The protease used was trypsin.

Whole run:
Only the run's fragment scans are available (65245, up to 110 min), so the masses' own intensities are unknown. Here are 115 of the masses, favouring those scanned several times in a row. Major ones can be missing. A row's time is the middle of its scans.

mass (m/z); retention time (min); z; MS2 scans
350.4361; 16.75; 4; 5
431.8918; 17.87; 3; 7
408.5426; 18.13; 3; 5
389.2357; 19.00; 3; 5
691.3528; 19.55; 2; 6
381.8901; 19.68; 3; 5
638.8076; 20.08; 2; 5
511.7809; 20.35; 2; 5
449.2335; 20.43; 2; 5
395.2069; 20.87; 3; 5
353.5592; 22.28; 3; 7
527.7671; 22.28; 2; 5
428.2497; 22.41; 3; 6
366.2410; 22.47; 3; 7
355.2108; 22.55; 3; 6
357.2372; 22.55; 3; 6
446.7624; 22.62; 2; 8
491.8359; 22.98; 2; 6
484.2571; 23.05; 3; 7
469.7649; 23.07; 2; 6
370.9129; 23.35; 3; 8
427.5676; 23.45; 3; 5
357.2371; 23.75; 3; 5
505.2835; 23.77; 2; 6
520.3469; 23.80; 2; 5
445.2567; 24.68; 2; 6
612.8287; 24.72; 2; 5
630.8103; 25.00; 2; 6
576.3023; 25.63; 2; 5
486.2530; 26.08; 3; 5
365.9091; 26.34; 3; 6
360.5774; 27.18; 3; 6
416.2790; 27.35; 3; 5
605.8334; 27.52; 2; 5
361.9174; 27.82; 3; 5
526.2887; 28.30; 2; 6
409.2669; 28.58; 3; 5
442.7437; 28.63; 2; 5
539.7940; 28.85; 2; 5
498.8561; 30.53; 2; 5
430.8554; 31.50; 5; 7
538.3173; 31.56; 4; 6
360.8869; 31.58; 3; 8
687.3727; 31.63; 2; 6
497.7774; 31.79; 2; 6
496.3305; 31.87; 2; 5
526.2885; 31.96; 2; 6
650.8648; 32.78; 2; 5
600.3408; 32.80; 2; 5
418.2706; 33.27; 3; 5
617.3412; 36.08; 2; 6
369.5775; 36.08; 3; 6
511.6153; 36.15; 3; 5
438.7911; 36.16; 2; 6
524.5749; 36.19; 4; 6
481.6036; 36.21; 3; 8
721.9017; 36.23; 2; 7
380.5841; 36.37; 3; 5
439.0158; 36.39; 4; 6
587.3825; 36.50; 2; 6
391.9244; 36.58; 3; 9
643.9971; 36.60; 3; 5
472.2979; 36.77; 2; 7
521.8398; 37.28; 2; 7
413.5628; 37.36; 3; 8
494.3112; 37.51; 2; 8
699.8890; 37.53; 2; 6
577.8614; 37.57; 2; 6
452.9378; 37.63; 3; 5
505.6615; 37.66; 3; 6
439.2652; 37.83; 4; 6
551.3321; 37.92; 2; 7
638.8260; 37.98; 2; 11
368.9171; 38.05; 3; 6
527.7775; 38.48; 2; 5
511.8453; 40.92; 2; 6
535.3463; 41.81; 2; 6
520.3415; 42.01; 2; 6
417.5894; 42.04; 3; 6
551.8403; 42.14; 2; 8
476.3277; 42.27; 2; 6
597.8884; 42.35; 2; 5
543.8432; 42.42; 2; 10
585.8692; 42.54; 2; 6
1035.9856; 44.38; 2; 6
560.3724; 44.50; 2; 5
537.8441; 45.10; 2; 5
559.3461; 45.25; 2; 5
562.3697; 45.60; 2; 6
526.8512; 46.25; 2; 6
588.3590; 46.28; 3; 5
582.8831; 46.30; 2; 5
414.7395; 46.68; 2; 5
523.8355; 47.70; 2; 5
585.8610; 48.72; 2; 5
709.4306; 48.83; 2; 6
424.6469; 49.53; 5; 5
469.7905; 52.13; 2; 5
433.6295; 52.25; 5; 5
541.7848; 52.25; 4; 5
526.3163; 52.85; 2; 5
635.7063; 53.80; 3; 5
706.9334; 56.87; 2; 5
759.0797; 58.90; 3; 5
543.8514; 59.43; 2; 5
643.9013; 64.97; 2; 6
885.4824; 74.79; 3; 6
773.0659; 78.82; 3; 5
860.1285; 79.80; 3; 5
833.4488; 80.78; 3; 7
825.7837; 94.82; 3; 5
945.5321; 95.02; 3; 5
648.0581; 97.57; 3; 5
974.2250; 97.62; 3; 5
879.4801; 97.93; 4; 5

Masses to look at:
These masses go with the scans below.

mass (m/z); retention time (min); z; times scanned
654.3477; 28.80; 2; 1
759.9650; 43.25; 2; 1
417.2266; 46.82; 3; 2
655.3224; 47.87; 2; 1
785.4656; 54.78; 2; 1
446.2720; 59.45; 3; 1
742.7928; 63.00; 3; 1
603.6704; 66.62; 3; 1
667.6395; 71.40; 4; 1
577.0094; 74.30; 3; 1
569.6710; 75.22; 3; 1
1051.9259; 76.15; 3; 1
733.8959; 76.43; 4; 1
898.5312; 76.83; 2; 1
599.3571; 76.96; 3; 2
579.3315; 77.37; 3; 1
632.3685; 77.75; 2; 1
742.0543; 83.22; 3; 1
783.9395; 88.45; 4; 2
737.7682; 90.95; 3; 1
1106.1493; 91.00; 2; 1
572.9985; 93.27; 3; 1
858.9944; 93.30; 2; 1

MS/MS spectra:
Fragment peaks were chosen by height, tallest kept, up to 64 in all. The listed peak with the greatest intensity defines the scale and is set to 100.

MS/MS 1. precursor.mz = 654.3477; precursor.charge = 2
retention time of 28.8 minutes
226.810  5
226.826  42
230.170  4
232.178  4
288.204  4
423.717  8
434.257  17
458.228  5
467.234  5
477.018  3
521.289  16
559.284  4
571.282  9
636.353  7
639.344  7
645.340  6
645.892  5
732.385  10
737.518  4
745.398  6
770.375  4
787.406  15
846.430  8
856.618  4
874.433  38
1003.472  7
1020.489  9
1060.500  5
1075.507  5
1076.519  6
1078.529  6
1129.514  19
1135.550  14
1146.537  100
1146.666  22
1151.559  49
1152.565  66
Matched peaks:
* 288.204 = y2
* 787.406 = y7
* 874.433 = y8
* 434.257 = b1
* 521.289 = b2
* 732.385 = b4
* 846.430 = b5
* 1020.489 = b7
* 559.284 = y5-NH3
* 770.375 = y7-NH3
* 1003.472 = b7-NH3
* 645.340 = precursor-H2O²⁺
Call: (+304.21)-ESPNNSSIR 99%

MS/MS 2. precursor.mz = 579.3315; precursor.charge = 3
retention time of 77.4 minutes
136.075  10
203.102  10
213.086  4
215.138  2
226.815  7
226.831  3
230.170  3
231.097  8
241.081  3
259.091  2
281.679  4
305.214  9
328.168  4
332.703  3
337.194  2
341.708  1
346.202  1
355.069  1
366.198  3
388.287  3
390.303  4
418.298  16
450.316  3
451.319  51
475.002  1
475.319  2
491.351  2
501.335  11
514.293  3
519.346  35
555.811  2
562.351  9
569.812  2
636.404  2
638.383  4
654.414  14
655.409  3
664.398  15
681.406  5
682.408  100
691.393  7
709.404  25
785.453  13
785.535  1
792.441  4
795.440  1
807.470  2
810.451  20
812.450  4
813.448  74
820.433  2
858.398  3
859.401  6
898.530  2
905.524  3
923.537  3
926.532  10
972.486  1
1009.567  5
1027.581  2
Matched peaks:
* 451.319 = y1
* 709.404 = y3
* 810.451 = y4
* 923.537 = y5
* 418.298 = b1
* 519.346 = b2
* 682.408 = b3
* 813.448 = b4
* 926.532 = b5
* 1027.581 = b6
* 562.351 = y2-H2O
* 281.679 = y2-H2O²⁺
* 691.393 = y3-H2O
* 346.202 = y3-H2O²⁺
* 792.441 = y4-H2O
* 905.524 = y5-H2O
* 501.335 = b2-H2O
* 664.398 = b3-H2O
* 795.440 = b4-H2O
* 1009.567 = b6-H2O
* 390.303 = a1
* 491.351 = a2
* 654.414 = a3
* 785.453 = a4
* 203.102 = internal TE-CO
* 213.086 = internal TE-H2O
* 215.138 = internal LT
* 231.097 = internal TE
* 241.081 = internal EE-H2O
* 259.091 = internal EE
* 136.075 = immonium Y
* 305.214 = intact tag
Call: (+304.21)-LTYMLTEEK(+304.21) 65%; (+304.21)-LTYMITEEK(+304.21) 35%
I/L variants: identical fragment masses.

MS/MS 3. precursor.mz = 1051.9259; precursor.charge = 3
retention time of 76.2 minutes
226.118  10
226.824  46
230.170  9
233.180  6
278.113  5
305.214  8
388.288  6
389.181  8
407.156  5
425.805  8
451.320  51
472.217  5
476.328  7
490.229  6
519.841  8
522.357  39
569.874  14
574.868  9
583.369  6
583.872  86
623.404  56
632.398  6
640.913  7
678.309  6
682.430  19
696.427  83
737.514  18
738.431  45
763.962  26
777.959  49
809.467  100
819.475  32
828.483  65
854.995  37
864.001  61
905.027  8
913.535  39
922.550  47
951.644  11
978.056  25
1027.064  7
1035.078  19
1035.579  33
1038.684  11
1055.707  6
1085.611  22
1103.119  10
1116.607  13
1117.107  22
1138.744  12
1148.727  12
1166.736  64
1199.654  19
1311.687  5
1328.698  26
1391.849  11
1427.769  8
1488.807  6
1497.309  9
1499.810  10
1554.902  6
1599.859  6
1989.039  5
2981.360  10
Matched peaks:
* 451.320 = y1
* 522.357 = y2
* 623.404 = y3
* 738.431 = y4
* 809.467 = y5
* 922.550 = y6
* 1085.611 = y7
* 1199.654 = y8
* 1328.698 = y9
* 1427.769 = y10
* 1599.859 = y12
* 737.514 = b1
* 425.805 = b2²⁺
* 951.644 = b3
* 476.328 = b3²⁺
* 1038.684 = b4
* 519.841 = b4²⁺
* 1166.736 = b5
* 583.872 = b5²⁺
* 632.398 = b6²⁺
* 1391.849 = b7
* 696.427 = b7²⁺
* 1554.902 = b8
* 777.959 = b8²⁺
* 828.483 = b9²⁺
* 864.001 = b10²⁺
* 913.535 = b11²⁺
* 978.056 = b12²⁺
* 1035.078 = b13²⁺
* 1116.607 = b14²⁺
* 1148.727 = b5-H2O
* 574.868 = b5-H2O²⁺
* 819.475 = b9-H2O²⁺
* 854.995 = b10-H2O²⁺
* 905.027 = b11-NH3²⁺
* 1138.744 = a5
* 226.118 = internal QP
* 278.113 = internal NY
* 389.181 = internal PQY
* 407.156 = internal ENY
* 490.229 = internal PQYT
* 305.214 = intact tag
* 1035.579 = b13²⁺ 13C
* 1117.107 = b14²⁺ 13C
Call: (+304.21)-K(+304.21)ITSQPQYTAVENYIADTAK(+304.21) 99%

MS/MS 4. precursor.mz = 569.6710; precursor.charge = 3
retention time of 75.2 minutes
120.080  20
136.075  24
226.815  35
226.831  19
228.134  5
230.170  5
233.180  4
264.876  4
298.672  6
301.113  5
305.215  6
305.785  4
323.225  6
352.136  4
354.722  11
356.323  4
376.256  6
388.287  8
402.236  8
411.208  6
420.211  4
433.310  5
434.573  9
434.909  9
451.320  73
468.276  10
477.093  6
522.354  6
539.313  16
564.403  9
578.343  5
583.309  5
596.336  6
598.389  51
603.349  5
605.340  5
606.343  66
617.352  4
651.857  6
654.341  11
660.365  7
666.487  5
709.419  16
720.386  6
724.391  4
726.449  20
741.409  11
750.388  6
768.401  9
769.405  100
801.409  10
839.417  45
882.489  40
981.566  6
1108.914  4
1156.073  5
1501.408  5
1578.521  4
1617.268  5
Matched peaks:
* 451.320 = y1
* 598.389 = y2
* 726.449 = y3
* 376.256 = b1
* 606.343 = b3
* 769.405 = b4
* 882.489 = b5
* 981.566 = b6
* 433.310 = y1-H2O
* 709.419 = y3-NH3
* 578.343 = a3
* 741.409 = a4
* 228.134 = internal VQ
* 120.080 = immonium F
* 136.075 = immonium Y
* 305.215 = intact tag
Call: (+304.21)-ATEYIVQFK(+304.21) 99%

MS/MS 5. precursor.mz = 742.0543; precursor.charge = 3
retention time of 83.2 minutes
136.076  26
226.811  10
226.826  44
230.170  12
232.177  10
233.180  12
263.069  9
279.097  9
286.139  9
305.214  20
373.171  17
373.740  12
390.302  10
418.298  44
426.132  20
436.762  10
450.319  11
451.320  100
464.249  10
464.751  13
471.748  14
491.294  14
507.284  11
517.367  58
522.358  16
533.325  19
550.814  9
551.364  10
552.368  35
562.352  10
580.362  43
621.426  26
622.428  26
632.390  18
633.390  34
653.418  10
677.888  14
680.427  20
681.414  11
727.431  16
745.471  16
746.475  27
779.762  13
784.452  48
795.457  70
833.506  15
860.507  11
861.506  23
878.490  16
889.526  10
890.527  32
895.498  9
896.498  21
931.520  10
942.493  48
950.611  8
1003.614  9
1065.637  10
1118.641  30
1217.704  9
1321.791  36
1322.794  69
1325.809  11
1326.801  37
Matched peaks:
* 451.320 = y1
* 580.362 = y2
* 727.431 = y3
* 784.452 = y4
* 931.520 = y5
* 418.298 = b1
* 517.367 = b2
* 680.427 = b3
* 795.457 = b4
* 942.493 = b5
* 562.352 = y2-H2O
* 878.490 = b5-CH4SO
* 390.302 = a1
* 426.132 = internal YDM(+15.99)
* 136.076 = immonium Y
* 305.214 = intact tag
Call: (+304.21)-LVYDM(+15.99)YSTFGFEK(+304.21) 99%
Probably co-isolated: (+304.21)-LTNLSGIDVLTNETK(+304.21) (3+), giving y2 552.368, b3 633.390, y3 681.414, b4 746.475, b5 833.506, b6 890.527, y5 896.498, b7 1003.614, b8 1118.641, b9 1217.704

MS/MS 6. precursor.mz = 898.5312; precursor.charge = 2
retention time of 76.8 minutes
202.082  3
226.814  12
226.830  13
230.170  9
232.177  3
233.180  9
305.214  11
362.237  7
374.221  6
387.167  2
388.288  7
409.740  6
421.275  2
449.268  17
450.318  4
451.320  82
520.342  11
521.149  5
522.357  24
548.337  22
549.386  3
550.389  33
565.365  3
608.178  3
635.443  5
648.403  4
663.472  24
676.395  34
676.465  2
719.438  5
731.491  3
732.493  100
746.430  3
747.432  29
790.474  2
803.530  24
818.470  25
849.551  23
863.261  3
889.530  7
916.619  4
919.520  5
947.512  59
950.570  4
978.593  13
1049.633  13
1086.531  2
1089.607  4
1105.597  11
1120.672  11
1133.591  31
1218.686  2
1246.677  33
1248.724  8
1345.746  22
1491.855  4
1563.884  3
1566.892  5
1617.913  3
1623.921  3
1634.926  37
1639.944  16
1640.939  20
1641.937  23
Matched peaks:
* 451.320 = y1
* 550.389 = y2
* 663.472 = y3
* 849.551 = y4
* 978.593 = y5
* 1049.633 = y6
* 1120.672 = y7
* 1248.724 = y8
* 362.237 = b1
* 449.268 = b2
* 548.337 = b3
* 676.395 = b4
* 747.432 = b5
* 818.470 = b6
* 947.512 = b7
* 1133.591 = b8
* 1246.677 = b9
* 1345.746 = b10
* 421.275 = a2
* 520.342 = a3
* 648.403 = a4
* 719.438 = a5
* 790.474 = a6
* 919.520 = a7
* 1105.597 = a8
* 1218.686 = a9
* 889.530 = precursor-H2O²⁺
* 387.167 = internal AEW
* 305.214 = intact tag
Call: (+304.21)-GSVQAAEWLVK(+304.21) 99%

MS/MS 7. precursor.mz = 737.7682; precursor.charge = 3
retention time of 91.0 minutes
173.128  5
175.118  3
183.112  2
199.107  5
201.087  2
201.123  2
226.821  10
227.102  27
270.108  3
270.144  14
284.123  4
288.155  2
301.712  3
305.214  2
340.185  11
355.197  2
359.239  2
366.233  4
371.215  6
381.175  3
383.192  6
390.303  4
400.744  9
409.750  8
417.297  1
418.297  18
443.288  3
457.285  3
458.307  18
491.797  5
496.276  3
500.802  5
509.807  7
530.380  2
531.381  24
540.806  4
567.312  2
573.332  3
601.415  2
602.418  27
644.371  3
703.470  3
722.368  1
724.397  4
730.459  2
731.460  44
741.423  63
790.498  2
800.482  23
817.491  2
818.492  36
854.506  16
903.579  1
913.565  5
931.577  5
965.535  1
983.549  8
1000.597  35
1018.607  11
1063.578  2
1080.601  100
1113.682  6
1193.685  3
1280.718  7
Matched peaks:
* 175.118 = y1
* 359.239 = y3
* 458.307 = y4
* 573.332 = y5
* 644.371 = y6
* 741.423 = y7
* 371.215 = y7²⁺
* 854.506 = y8
* 983.549 = y9
* 1080.601 = y10
* 540.806 = y10²⁺
* 1193.685 = y11
* 1280.718 = y12
* 418.297 = b1
* 531.381 = b2
* 602.418 = b3
* 731.460 = b4
* 818.492 = b5
* 931.577 = b6
* 1018.607 = b7
* 724.397 = y7-NH3
* 965.535 = y9-H2O
* 1063.578 = y10-NH3
* 800.482 = b5-H2O
* 913.565 = b6-H2O
* 1000.597 = b7-H2O
* 1113.682 = b8-H2O
* 390.303 = a1
* 703.470 = a4
* 790.498 = a5
* 903.579 = a6
* 173.128 = internal SI-CO
* 183.112 = internal SI-H2O
* 199.107 = internal PE-CO
* 201.087 = internal AE
* 201.123 = internal SI
* 227.102 = internal PE
* 270.144 = internal SIS-H2O
* 284.123 = internal PAD
* 288.155 = internal SIS
* 340.185 = internal LPE
* 383.192 = internal PADV
* 496.276 = internal PADVL
* 567.312 = internal PADVLA
* 305.214 = intact tag
Call: (+304.21)-IIAESISLPEIPADVLAR 99%

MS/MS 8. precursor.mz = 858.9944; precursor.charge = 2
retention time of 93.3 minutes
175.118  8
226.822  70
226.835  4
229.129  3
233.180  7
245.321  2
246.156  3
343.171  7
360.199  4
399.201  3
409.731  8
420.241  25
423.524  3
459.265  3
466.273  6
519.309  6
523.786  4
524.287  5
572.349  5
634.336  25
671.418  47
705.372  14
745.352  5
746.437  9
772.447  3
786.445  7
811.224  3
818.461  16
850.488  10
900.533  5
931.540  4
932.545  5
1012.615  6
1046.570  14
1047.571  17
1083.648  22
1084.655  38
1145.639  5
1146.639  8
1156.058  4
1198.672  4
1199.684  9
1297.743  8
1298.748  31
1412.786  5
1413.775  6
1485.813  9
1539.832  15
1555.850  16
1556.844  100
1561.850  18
Matched peaks:
* 175.118 = y1
* 246.156 = y2
* 360.199 = y3
* 459.265 = y4
* 572.349 = y5
* 671.418 = y6
* 786.445 = y7
* 1012.615 = y9
* 1083.648 = y10
* 1198.672 = y11
* 1297.743 = y12
* 420.241 = b1
* 519.309 = b2
* 634.336 = b3
* 705.372 = b4
* 818.461 = b5
* 931.540 = b6
* 1046.570 = b7
* 1145.639 = b8
* 229.129 = y2-NH3
* 343.171 = y3-NH3
* 850.488 = precursor-NH3²⁺
* 932.545 = b6 13C
* 1047.571 = b7 13C
Call: (+304.21)-DVDALIDVLVNAR 99%

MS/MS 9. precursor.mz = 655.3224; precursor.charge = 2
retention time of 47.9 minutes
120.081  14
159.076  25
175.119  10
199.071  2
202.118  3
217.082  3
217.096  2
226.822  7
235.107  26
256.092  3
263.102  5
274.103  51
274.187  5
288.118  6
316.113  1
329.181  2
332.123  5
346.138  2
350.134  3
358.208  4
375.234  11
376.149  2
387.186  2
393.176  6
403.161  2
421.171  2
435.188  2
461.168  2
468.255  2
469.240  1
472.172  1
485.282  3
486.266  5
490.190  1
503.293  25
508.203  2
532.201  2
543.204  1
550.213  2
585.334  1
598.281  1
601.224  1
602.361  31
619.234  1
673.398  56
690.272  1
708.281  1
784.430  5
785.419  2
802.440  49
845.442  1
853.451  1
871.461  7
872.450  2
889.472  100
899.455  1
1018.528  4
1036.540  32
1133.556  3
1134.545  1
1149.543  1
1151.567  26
Matched peaks:
* 175.119 = y1
* 274.187 = y2
* 375.234 = y3
* 503.293 = y4
* 602.361 = y5
* 673.398 = y6
* 802.440 = y7
* 889.472 = y8
* 1036.540 = y9
* 1151.567 = y10
* 159.076 = b2
* 274.103 = b3
* 421.171 = b4
* 508.203 = b5
* 708.281 = b7
* 358.208 = y3-NH3
* 485.282 = y4-H2O
* 486.266 = y4-NH3
* 585.334 = y5-NH3
* 784.430 = y7-H2O
* 785.419 = y7-NH3
* 871.461 = y8-H2O
* 872.450 = y8-NH3
* 1018.528 = y9-H2O
* 1133.556 = y10-H2O
* 1134.545 = y10-NH3
* 256.092 = b3-H2O
* 403.161 = b4-H2O
* 490.190 = b5-H2O
* 619.234 = b6-H2O
* 690.272 = b7-H2O
* 393.176 = a4
* 199.071 = internal SE-H2O
* 217.082 = internal SE
* 217.096 = internal FS-H2O
* 235.107 = internal FS
* 263.102 = internal DF
* 288.118 = internal SEA
* 329.181 = internal VQT
* 332.123 = internal DFS-H2O
* 350.134 = internal DFS
* 387.186 = internal SEAV
* 435.188 = internal FSEA
* 120.081 = immonium F
Call: SADFSEAVQTVR 99%

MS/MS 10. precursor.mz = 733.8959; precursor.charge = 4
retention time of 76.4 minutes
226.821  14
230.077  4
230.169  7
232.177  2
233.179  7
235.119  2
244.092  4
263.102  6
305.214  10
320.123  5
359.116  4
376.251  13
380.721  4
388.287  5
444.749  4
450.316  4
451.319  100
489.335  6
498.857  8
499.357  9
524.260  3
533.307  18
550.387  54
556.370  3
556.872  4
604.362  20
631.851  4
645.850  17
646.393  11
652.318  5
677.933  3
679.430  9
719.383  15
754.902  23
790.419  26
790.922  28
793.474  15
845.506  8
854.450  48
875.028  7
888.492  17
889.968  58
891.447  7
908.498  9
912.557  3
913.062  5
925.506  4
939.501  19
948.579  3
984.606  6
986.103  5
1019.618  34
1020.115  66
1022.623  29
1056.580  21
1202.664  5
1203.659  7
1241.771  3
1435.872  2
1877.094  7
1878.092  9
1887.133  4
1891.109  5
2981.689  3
Matched peaks:
* 451.319 = y1
* 550.387 = y2
* 679.430 = y3
* 793.474 = y5
* 908.498 = y6
* 533.307 = b2
* 646.393 = b3
* 888.492 = b5
* 1056.580 = b7
* 645.850 = b9²⁺
* 719.383 = b10²⁺
* 754.902 = b11²⁺
* 790.419 = b12²⁺
* 854.450 = b13²⁺
* 889.968 = b14²⁺
* 939.501 = b15²⁺
* 230.077 = internal DGG
* 235.119 = internal PH
* 244.092 = internal GGE
* 263.102 = internal FD
* 320.123 = internal FDG
* 524.260 = internal PHFAA
* 652.318 = internal PHFAAQ
* 305.214 = intact tag
* 790.922 = b12²⁺ 13C
Call: (+304.21)-PMINQPAPHFAAQAVFDGGEVK(+304.21) 99%

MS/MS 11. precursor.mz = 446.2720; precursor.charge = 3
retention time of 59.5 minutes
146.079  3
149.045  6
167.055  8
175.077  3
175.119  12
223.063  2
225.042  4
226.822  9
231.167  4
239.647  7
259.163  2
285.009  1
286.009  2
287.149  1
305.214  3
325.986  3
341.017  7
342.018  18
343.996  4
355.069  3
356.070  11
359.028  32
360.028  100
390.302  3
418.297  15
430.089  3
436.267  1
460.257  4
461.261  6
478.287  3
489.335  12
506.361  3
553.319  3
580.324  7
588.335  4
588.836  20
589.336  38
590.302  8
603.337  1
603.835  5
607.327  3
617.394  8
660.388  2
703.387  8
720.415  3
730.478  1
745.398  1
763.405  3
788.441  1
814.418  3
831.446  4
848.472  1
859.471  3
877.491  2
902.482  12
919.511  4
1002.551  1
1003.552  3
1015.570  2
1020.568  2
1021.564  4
Matched peaks:
* 175.119 = y1
* 478.287 = y3
* 239.647 = y3²⁺
* 607.327 = y4
* 720.415 = y5
* 848.472 = y6
* 919.511 = y7
* 460.257 = y7²⁺
* 418.297 = b1
* 489.335 = b2
* 617.394 = b3
* 730.478 = b4
* 461.261 = y3-NH3
* 590.302 = y4-NH3
* 703.387 = y5-NH3
* 831.446 = y6-NH3
* 902.482 = y7-NH3
* 390.302 = a1
* 305.214 = intact tag
Call: (+304.21)-LAQLEFRR 99%

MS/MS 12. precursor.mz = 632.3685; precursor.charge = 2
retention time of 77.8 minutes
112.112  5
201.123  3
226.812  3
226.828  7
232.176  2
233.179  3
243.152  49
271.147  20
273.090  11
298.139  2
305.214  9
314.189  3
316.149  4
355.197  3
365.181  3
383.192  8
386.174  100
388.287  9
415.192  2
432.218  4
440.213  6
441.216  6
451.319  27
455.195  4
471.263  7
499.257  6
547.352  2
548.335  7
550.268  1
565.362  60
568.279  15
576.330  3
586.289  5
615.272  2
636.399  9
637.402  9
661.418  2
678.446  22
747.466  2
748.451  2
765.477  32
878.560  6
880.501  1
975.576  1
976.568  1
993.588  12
Matched peaks:
* 451.319 = y1
* 565.362 = y2
* 678.446 = y3
* 765.477 = y4
* 878.560 = y5
* 386.174 = b3
* 499.257 = b4
* 586.289 = b5
* 547.352 = y2-H2O
* 548.335 = y2-NH3
* 661.418 = y3-NH3
* 747.466 = y4-H2O
* 748.451 = y4-NH3
* 568.279 = b5-H2O
* 471.263 = a4
* 201.123 = internal LS
* 305.214 = intact tag
Call: (+42.01)-M(+15.99)PVLSINK(+304.21) 60%; (+42.01)-M(+15.99)PVLSNIK(+304.21) 15%
The order of two neighbouring residues is in doubt.

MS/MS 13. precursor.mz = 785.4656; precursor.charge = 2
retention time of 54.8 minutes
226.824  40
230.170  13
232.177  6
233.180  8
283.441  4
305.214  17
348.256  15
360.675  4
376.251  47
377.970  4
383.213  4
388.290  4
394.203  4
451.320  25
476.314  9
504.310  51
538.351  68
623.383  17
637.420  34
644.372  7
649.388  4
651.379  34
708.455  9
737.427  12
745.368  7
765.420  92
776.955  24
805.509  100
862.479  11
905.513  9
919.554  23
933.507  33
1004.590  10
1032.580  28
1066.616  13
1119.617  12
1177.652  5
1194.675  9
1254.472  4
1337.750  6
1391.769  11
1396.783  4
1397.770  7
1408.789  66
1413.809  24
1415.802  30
Matched peaks:
* 451.320 = y1
* 538.351 = y2
* 637.420 = y3
* 708.455 = y4
* 805.509 = y5
* 919.554 = y6
* 1066.616 = y7
* 1194.675 = y8
* 376.251 = b1
* 504.310 = b2
* 651.379 = b3
* 765.420 = b4
* 862.479 = b5
* 933.507 = b6
* 1032.580 = b7
* 1119.617 = b8
* 1177.652 = y8-NH3
* 348.256 = a1
* 476.314 = a2
* 623.383 = a3
* 737.427 = a4
* 905.513 = a6
* 1004.590 = a7
* 776.955 = precursor-NH3²⁺
* 305.214 = intact tag
Call: (+304.21)-AQFNPAVSK(+304.21) 99%

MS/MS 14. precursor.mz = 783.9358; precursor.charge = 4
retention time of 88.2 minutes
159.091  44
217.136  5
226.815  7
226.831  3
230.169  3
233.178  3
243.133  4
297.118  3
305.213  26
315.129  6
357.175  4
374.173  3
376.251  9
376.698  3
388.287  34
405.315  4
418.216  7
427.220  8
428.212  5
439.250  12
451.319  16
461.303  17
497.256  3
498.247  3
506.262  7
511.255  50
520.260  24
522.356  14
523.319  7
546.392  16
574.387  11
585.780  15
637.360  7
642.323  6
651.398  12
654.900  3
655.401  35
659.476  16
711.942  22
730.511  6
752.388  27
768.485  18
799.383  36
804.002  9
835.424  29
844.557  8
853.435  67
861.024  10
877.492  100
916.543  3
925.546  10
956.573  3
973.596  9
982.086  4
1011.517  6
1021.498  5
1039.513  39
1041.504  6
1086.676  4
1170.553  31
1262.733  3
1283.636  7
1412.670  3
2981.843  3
Matched peaks:
* 451.319 = y1
* 522.356 = y2
* 651.398 = y3
* 877.492 = y5
* 439.250 = y5²⁺
* 655.401 = y6²⁺
* 711.942 = y7²⁺
* 768.485 = y8²⁺
* 804.002 = y9²⁺
* 861.024 = y10²⁺
* 925.546 = y11²⁺
* 982.086 = y12²⁺
* 376.251 = b1
* 523.319 = b2
* 637.360 = b3
* 752.388 = b4
* 853.435 = b5
* 1039.513 = b6
* 1170.553 = b7
* 1283.636 = b8
* 1412.670 = b9
* 916.543 = y11-H2O²⁺
* 835.424 = b5-H2O
* 1021.498 = b6-H2O
* 1011.517 = a6
* 243.133 = internal IE
* 297.118 = internal ENA-H2O
* 315.129 = internal ENA
* 357.175 = internal IEN
* 374.173 = internal MIE
* 428.212 = internal IENA
* 546.392 = internal LK(+304.21)
* 659.476 = internal LLK(+304.21)
* 730.511 = internal ALLK(+304.21)
* 159.091 = immonium W
* 305.213 = intact tag
Call: (+304.21)-AFNDTWMIENALLK(+304.21)PEEAK(+304.21) 99%

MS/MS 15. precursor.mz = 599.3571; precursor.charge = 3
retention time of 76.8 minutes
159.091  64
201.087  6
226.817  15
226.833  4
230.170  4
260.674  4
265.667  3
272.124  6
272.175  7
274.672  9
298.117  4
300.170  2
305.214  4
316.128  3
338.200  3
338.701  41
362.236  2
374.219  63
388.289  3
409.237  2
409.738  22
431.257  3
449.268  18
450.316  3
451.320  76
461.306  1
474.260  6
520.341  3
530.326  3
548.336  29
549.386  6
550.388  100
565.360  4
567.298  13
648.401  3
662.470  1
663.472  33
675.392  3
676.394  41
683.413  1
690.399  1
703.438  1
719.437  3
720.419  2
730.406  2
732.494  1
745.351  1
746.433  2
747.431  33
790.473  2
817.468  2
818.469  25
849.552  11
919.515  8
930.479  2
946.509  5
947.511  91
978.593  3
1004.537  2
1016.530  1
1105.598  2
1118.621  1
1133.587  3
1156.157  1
Same neutral mass as scan 6, at another charge and at about the same time. Shared peaks include that scan's b6, b7, b8, y1, y2, y3, y4 and y5.
Matched peaks:
* 451.320 = y1
* 550.388 = y2
* 663.472 = y3
* 849.552 = y4
* 978.593 = y5
* 362.236 = b1
* 449.268 = b2
* 548.336 = b3
* 676.394 = b4
* 747.431 = b5
* 818.469 = b6
* 947.511 = b7
* 1133.587 = b8
* 431.257 = b2-H2O
* 530.326 = b3-H2O
* 730.406 = b5-NH3
* 930.479 = b7-NH3
* 520.341 = a3
* 648.401 = a4
* 719.437 = a5
* 790.473 = a6
* 919.515 = a7
* 1105.598 = a8
* 201.087 = internal AE
* 272.124 = internal AAE
* 272.175 = internal WL-CO
* 298.117 = internal EW-H2O
* 300.170 = internal WL
* 316.128 = internal EW
* 159.091 = immonium W
* 305.214 = intact tag
Call: (+304.21)-GSVQAAEWLVK(+304.21) 99%

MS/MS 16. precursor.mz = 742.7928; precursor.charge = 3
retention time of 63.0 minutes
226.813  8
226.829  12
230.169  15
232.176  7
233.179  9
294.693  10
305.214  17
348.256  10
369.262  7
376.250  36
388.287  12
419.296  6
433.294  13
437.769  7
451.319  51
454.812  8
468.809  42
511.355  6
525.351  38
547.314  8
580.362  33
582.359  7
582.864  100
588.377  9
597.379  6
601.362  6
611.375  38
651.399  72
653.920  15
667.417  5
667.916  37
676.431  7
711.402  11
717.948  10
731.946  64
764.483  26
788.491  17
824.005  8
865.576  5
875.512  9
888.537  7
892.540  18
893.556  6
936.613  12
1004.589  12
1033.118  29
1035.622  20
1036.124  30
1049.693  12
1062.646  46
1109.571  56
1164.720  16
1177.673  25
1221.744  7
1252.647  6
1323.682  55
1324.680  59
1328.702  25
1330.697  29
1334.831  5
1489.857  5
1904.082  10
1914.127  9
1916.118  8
Matched peaks:
* 451.319 = y1
* 580.362 = y2
* 651.399 = y3
* 764.483 = y4
* 892.540 = y5
* 1062.646 = y7
* 1177.673 = y8
* 1489.857 = y12
* 369.262 = b1²⁺
* 865.576 = b3
* 433.294 = b3²⁺
* 936.613 = b4
* 468.809 = b4²⁺
* 1049.693 = b5
* 525.351 = b5²⁺
* 1164.720 = b6
* 582.864 = b6²⁺
* 1221.744 = b7
* 611.375 = b7²⁺
* 1334.831 = b8
* 667.916 = b8²⁺
* 731.946 = b9²⁺
* 788.491 = b10²⁺
* 824.005 = b11²⁺
* 875.512 = y5-NH3
* 437.769 = y5-H2O²⁺
* 305.214 = intact tag
Call: (+304.21)-K(+304.21)GAALN(+0.98)GIQIAEK(+304.21) 99%

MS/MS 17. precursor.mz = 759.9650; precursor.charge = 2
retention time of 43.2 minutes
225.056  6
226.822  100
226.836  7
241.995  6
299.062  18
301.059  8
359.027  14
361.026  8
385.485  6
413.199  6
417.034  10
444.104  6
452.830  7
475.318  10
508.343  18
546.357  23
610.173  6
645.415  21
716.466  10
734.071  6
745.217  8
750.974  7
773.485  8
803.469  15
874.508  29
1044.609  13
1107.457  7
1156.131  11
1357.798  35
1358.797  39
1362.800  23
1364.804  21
Matched peaks:
* 508.343 = y2
* 803.469 = y5
* 874.508 = y6
* 1044.609 = y8
* 475.318 = b2
* 546.357 = b3
* 716.466 = b5
* 773.485 = b6
Call: (+304.21)-GIAVAGTHGK(+304.21) 99%

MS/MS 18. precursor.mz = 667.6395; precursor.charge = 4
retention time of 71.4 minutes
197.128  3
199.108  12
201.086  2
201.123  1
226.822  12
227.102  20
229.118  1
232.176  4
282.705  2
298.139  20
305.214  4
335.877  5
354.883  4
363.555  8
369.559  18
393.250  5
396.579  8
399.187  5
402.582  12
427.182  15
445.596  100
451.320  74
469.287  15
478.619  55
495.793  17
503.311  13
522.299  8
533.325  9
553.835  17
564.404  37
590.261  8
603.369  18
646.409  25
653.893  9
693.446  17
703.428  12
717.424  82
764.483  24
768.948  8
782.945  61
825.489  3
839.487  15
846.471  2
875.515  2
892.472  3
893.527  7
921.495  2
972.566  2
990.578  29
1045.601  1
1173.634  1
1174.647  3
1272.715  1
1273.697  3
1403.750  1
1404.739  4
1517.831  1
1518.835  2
Matched peaks:
* 451.320 = y1
* 564.404 = y2
* 282.705 = y2²⁺
* 693.446 = y3
* 764.483 = y4
* 893.527 = y5
* 990.578 = y6
* 495.793 = y6²⁺
* 503.311 = b3²⁺
* 335.877 = b3³⁺
* 553.835 = b4²⁺
* 369.559 = b4³⁺
* 603.369 = b5²⁺
* 402.582 = b5³⁺
* 445.596 = b6³⁺
* 717.424 = b7²⁺
* 478.619 = b7³⁺
* 782.945 = b8²⁺
* 522.299 = b8³⁺
* 839.487 = b9²⁺
* 875.515 = y5-H2O
* 972.566 = y6-H2O
* 199.108 = internal PE-CO
* 201.086 = internal EA
* 201.123 = internal TV
* 227.102 = internal PE
* 229.118 = internal VE
* 298.139 = internal PEA
* 427.182 = internal PEAE
* 305.214 = intact tag
Call: (+304.21)-MK(+304.21)HTVEVMIPEAEIK(+304.21) 99%

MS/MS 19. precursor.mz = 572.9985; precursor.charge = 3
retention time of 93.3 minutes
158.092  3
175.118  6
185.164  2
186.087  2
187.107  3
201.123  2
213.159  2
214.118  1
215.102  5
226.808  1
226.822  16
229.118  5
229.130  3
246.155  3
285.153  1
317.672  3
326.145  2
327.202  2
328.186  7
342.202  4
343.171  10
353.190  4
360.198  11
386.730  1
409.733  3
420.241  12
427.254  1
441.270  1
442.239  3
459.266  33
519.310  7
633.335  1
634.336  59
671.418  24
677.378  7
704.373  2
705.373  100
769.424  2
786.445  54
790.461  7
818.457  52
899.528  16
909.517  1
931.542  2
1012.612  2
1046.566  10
Same neutral mass as scan 8, at another charge and at about the same time. The peaks in common include scan 8's b7, y1, y2, y3, y4, y6, y7 and y9.
Matched peaks:
* 175.118 = y1
* 246.155 = y2
* 360.198 = y3
* 459.266 = y4
* 671.418 = y6
* 786.445 = y7
* 899.528 = y8
* 1012.612 = y9
* 420.241 = b1
* 519.310 = b2
* 634.336 = b3
* 705.373 = b4
* 818.457 = b5
* 931.542 = b6
* 1046.566 = b7
* 158.092 = y1-NH3
* 229.130 = y2-NH3
* 343.171 = y3-NH3
* 442.239 = y4-NH3
* 769.424 = y7-NH3
* 677.378 = a4
* 790.461 = a5
* 185.164 = internal VL-CO
* 186.087 = internal NA
* 187.107 = internal VD-CO
* 201.123 = internal ID-CO
* 213.159 = internal VL
* 214.118 = internal VN
* 215.102 = internal VD
* 229.118 = internal ID
* 285.153 = internal VNA
* 327.202 = internal LVN
* 328.186 = internal IDV
* 342.202 = internal LID
* 427.254 = internal DVLV
* 441.270 = internal LIDV
Call: (+304.21)-DVDALIDVLVNAR 99%

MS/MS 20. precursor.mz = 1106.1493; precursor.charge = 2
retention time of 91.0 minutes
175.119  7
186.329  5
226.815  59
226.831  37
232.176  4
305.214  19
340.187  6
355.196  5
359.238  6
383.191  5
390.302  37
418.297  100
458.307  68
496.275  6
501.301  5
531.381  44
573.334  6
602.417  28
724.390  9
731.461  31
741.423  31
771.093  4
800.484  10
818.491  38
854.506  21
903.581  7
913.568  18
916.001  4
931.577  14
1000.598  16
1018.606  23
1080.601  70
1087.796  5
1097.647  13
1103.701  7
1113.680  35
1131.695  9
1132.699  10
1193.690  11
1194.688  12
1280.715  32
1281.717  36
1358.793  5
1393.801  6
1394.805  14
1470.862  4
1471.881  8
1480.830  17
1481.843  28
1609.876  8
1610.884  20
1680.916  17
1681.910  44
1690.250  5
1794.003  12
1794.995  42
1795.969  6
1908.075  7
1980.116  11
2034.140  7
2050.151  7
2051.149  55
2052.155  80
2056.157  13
The same neutral mass as scan 7, in a different charge state and at about the same time. The peaks in common include that scan's y3, y4, y5, y7, y8, y10, y11 and y12.
Matched peaks:
* 175.119 = y1
* 359.238 = y3
* 458.307 = y4
* 573.334 = y5
* 741.423 = y7
* 854.506 = y8
* 1080.601 = y10
* 1193.690 = y11
* 1280.715 = y12
* 1393.801 = y13
* 1480.830 = y14
* 1609.876 = y15
* 1680.916 = y16
* 1794.003 = y17
* 418.297 = b1
* 531.381 = b2
* 602.417 = b3
* 731.461 = b4
* 818.491 = b5
* 931.577 = b6
* 1018.606 = b7
* 1131.695 = b8
* 1470.862 = b11
* 724.390 = y7-NH3
* 800.484 = b5-H2O
* 913.568 = b6-H2O
* 1000.598 = b7-H2O
* 1113.680 = b8-H2O
* 390.302 = a1
* 903.581 = a6
* 1103.701 = a8
* 340.187 = internal LPE
* 383.191 = internal PADV
* 496.275 = internal PADVL
* 305.214 = intact tag
* 1132.699 = b8 13C
* 1194.688 = y11 13C
* 1281.717 = y12 13C
* 1481.843 = y14 13C
Call: (+304.21)-IIAESISLPEIPADVLAR 99%

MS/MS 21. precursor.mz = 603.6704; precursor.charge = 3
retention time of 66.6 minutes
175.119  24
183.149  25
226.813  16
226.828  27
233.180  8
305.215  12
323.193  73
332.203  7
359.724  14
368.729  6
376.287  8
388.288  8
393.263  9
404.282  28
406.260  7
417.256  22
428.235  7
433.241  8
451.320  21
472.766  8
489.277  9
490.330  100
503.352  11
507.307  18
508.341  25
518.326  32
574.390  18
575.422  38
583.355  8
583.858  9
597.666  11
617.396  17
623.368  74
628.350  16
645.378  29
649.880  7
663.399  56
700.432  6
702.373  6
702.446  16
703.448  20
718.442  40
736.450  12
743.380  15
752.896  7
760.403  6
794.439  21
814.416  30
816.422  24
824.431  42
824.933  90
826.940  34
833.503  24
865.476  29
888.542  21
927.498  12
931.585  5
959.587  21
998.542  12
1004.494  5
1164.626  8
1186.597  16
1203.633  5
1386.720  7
Matched peaks:
* 175.119 = y1
* 645.378 = y5
* 323.193 = y5²⁺
* 760.403 = y6
* 472.766 = y8²⁺
* 1203.633 = y11
* 702.373 = y13²⁺
* 406.260 = b1
* 507.307 = b2
* 663.399 = b4
* 794.439 = b5
* 865.476 = b6
* 1164.626 = b9
* 428.235 = y3-NH3
* 628.350 = y5-NH3
* 743.380 = y6-NH3
* 814.416 = y7-NH3
* 927.498 = y8-NH3
* 998.542 = y9-NH3
* 1186.597 = y11-NH3
* 1386.720 = y13-NH3
* 597.666 = precursor-H2O³⁺
* 305.215 = intact tag
Call: (+304.21)-TTVGMALADSLNRR 99%

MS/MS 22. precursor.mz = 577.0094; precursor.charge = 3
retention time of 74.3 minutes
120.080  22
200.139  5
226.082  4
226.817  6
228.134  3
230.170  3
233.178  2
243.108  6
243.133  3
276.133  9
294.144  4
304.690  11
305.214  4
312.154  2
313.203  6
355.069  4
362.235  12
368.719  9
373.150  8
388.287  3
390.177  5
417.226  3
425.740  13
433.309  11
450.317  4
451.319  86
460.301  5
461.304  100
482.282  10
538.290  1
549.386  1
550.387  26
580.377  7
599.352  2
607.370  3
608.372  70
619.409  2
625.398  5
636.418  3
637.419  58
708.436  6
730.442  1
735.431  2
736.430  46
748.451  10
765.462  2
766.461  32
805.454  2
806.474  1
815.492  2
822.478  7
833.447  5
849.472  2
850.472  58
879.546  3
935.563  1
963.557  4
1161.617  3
Matched peaks:
* 451.319 = y1
* 550.387 = y2
* 637.419 = y3
* 766.461 = y4
* 879.546 = y5
* 362.235 = b1
* 461.304 = b2
* 608.372 = b3
* 736.430 = b4
* 850.472 = b5
* 963.557 = b6
* 619.409 = y3-H2O
* 748.451 = y4-H2O
* 833.447 = b5-NH3
* 1161.617 = b8-H2O
* 433.309 = a2
* 580.377 = a3
* 708.436 = a4
* 822.478 = a5
* 935.563 = a6
* 200.139 = internal NL-CO
* 228.134 = internal NL
* 243.108 = internal QN
* 243.133 = internal LE
* 276.133 = internal FQ
* 390.177 = internal FQN
* 120.080 = immonium F
* 305.214 = intact tag
Call: (+304.21)-GVFQNLESVK(+304.21) 99%

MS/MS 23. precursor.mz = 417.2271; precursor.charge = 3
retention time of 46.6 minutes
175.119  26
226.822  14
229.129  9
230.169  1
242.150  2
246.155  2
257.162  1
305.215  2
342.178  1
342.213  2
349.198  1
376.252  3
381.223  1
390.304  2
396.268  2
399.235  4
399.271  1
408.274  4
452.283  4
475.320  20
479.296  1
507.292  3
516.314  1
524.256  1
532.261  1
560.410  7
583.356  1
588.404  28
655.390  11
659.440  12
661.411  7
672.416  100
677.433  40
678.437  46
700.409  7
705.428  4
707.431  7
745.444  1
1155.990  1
Matched peaks: no assignments
Call: unknown

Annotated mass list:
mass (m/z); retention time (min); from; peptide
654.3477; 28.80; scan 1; (+304.21)-ESPNNSSIR
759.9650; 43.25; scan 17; (+304.21)-GIAVAGTHGK(+304.21)
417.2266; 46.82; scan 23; unlabelled
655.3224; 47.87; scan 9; SADFSEAVQTVR
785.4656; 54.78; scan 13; (+304.21)-AQFNPAVSK(+304.21)
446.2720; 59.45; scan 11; (+304.21)-LAQLEFRR
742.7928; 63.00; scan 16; (+304.21)-K(+304.21)GAALN(+0.98)GIQIAEK(+304.21)
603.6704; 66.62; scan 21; (+304.21)-TTVGMALADSLNRR
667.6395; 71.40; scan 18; (+304.21)-MK(+304.21)HTVEVMIPEAEIK(+304.21)
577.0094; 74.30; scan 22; (+304.21)-GVFQNLESVK(+304.21)
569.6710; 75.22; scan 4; (+304.21)-ATEYIVQFK(+304.21)
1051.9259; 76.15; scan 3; (+304.21)-K(+304.21)ITSQPQYTAVENYIADTAK(+304.21)
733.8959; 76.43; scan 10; (+304.21)-PMINQPAPHFAAQAVFDGGEVK(+304.21)
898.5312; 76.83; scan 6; (+304.21)-GSVQAAEWLVK(+304.21)
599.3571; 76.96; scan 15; (+304.21)-GSVQAAEWLVK(+304.21)
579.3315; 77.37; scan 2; (+304.21)-LTYMLTEEK(+304.21) (I or L uncertain)
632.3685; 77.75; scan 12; (+42.01)-M(+15.99)PVLSINK(+304.21) (uncertain)
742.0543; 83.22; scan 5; (+304.21)-LVYDM(+15.99)YSTFGFEK(+304.21)
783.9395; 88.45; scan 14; (+304.21)-AFNDTWMIENALLK(+304.21)PEEAK(+304.21)
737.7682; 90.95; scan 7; (+304.21)-IIAESISLPEIPADVLAR
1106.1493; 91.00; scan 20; (+304.21)-IIAESISLPEIPADVLAR
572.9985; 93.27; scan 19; (+304.21)-DVDALIDVLVNAR
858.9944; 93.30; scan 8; (+304.21)-DVDALIDVLVNAR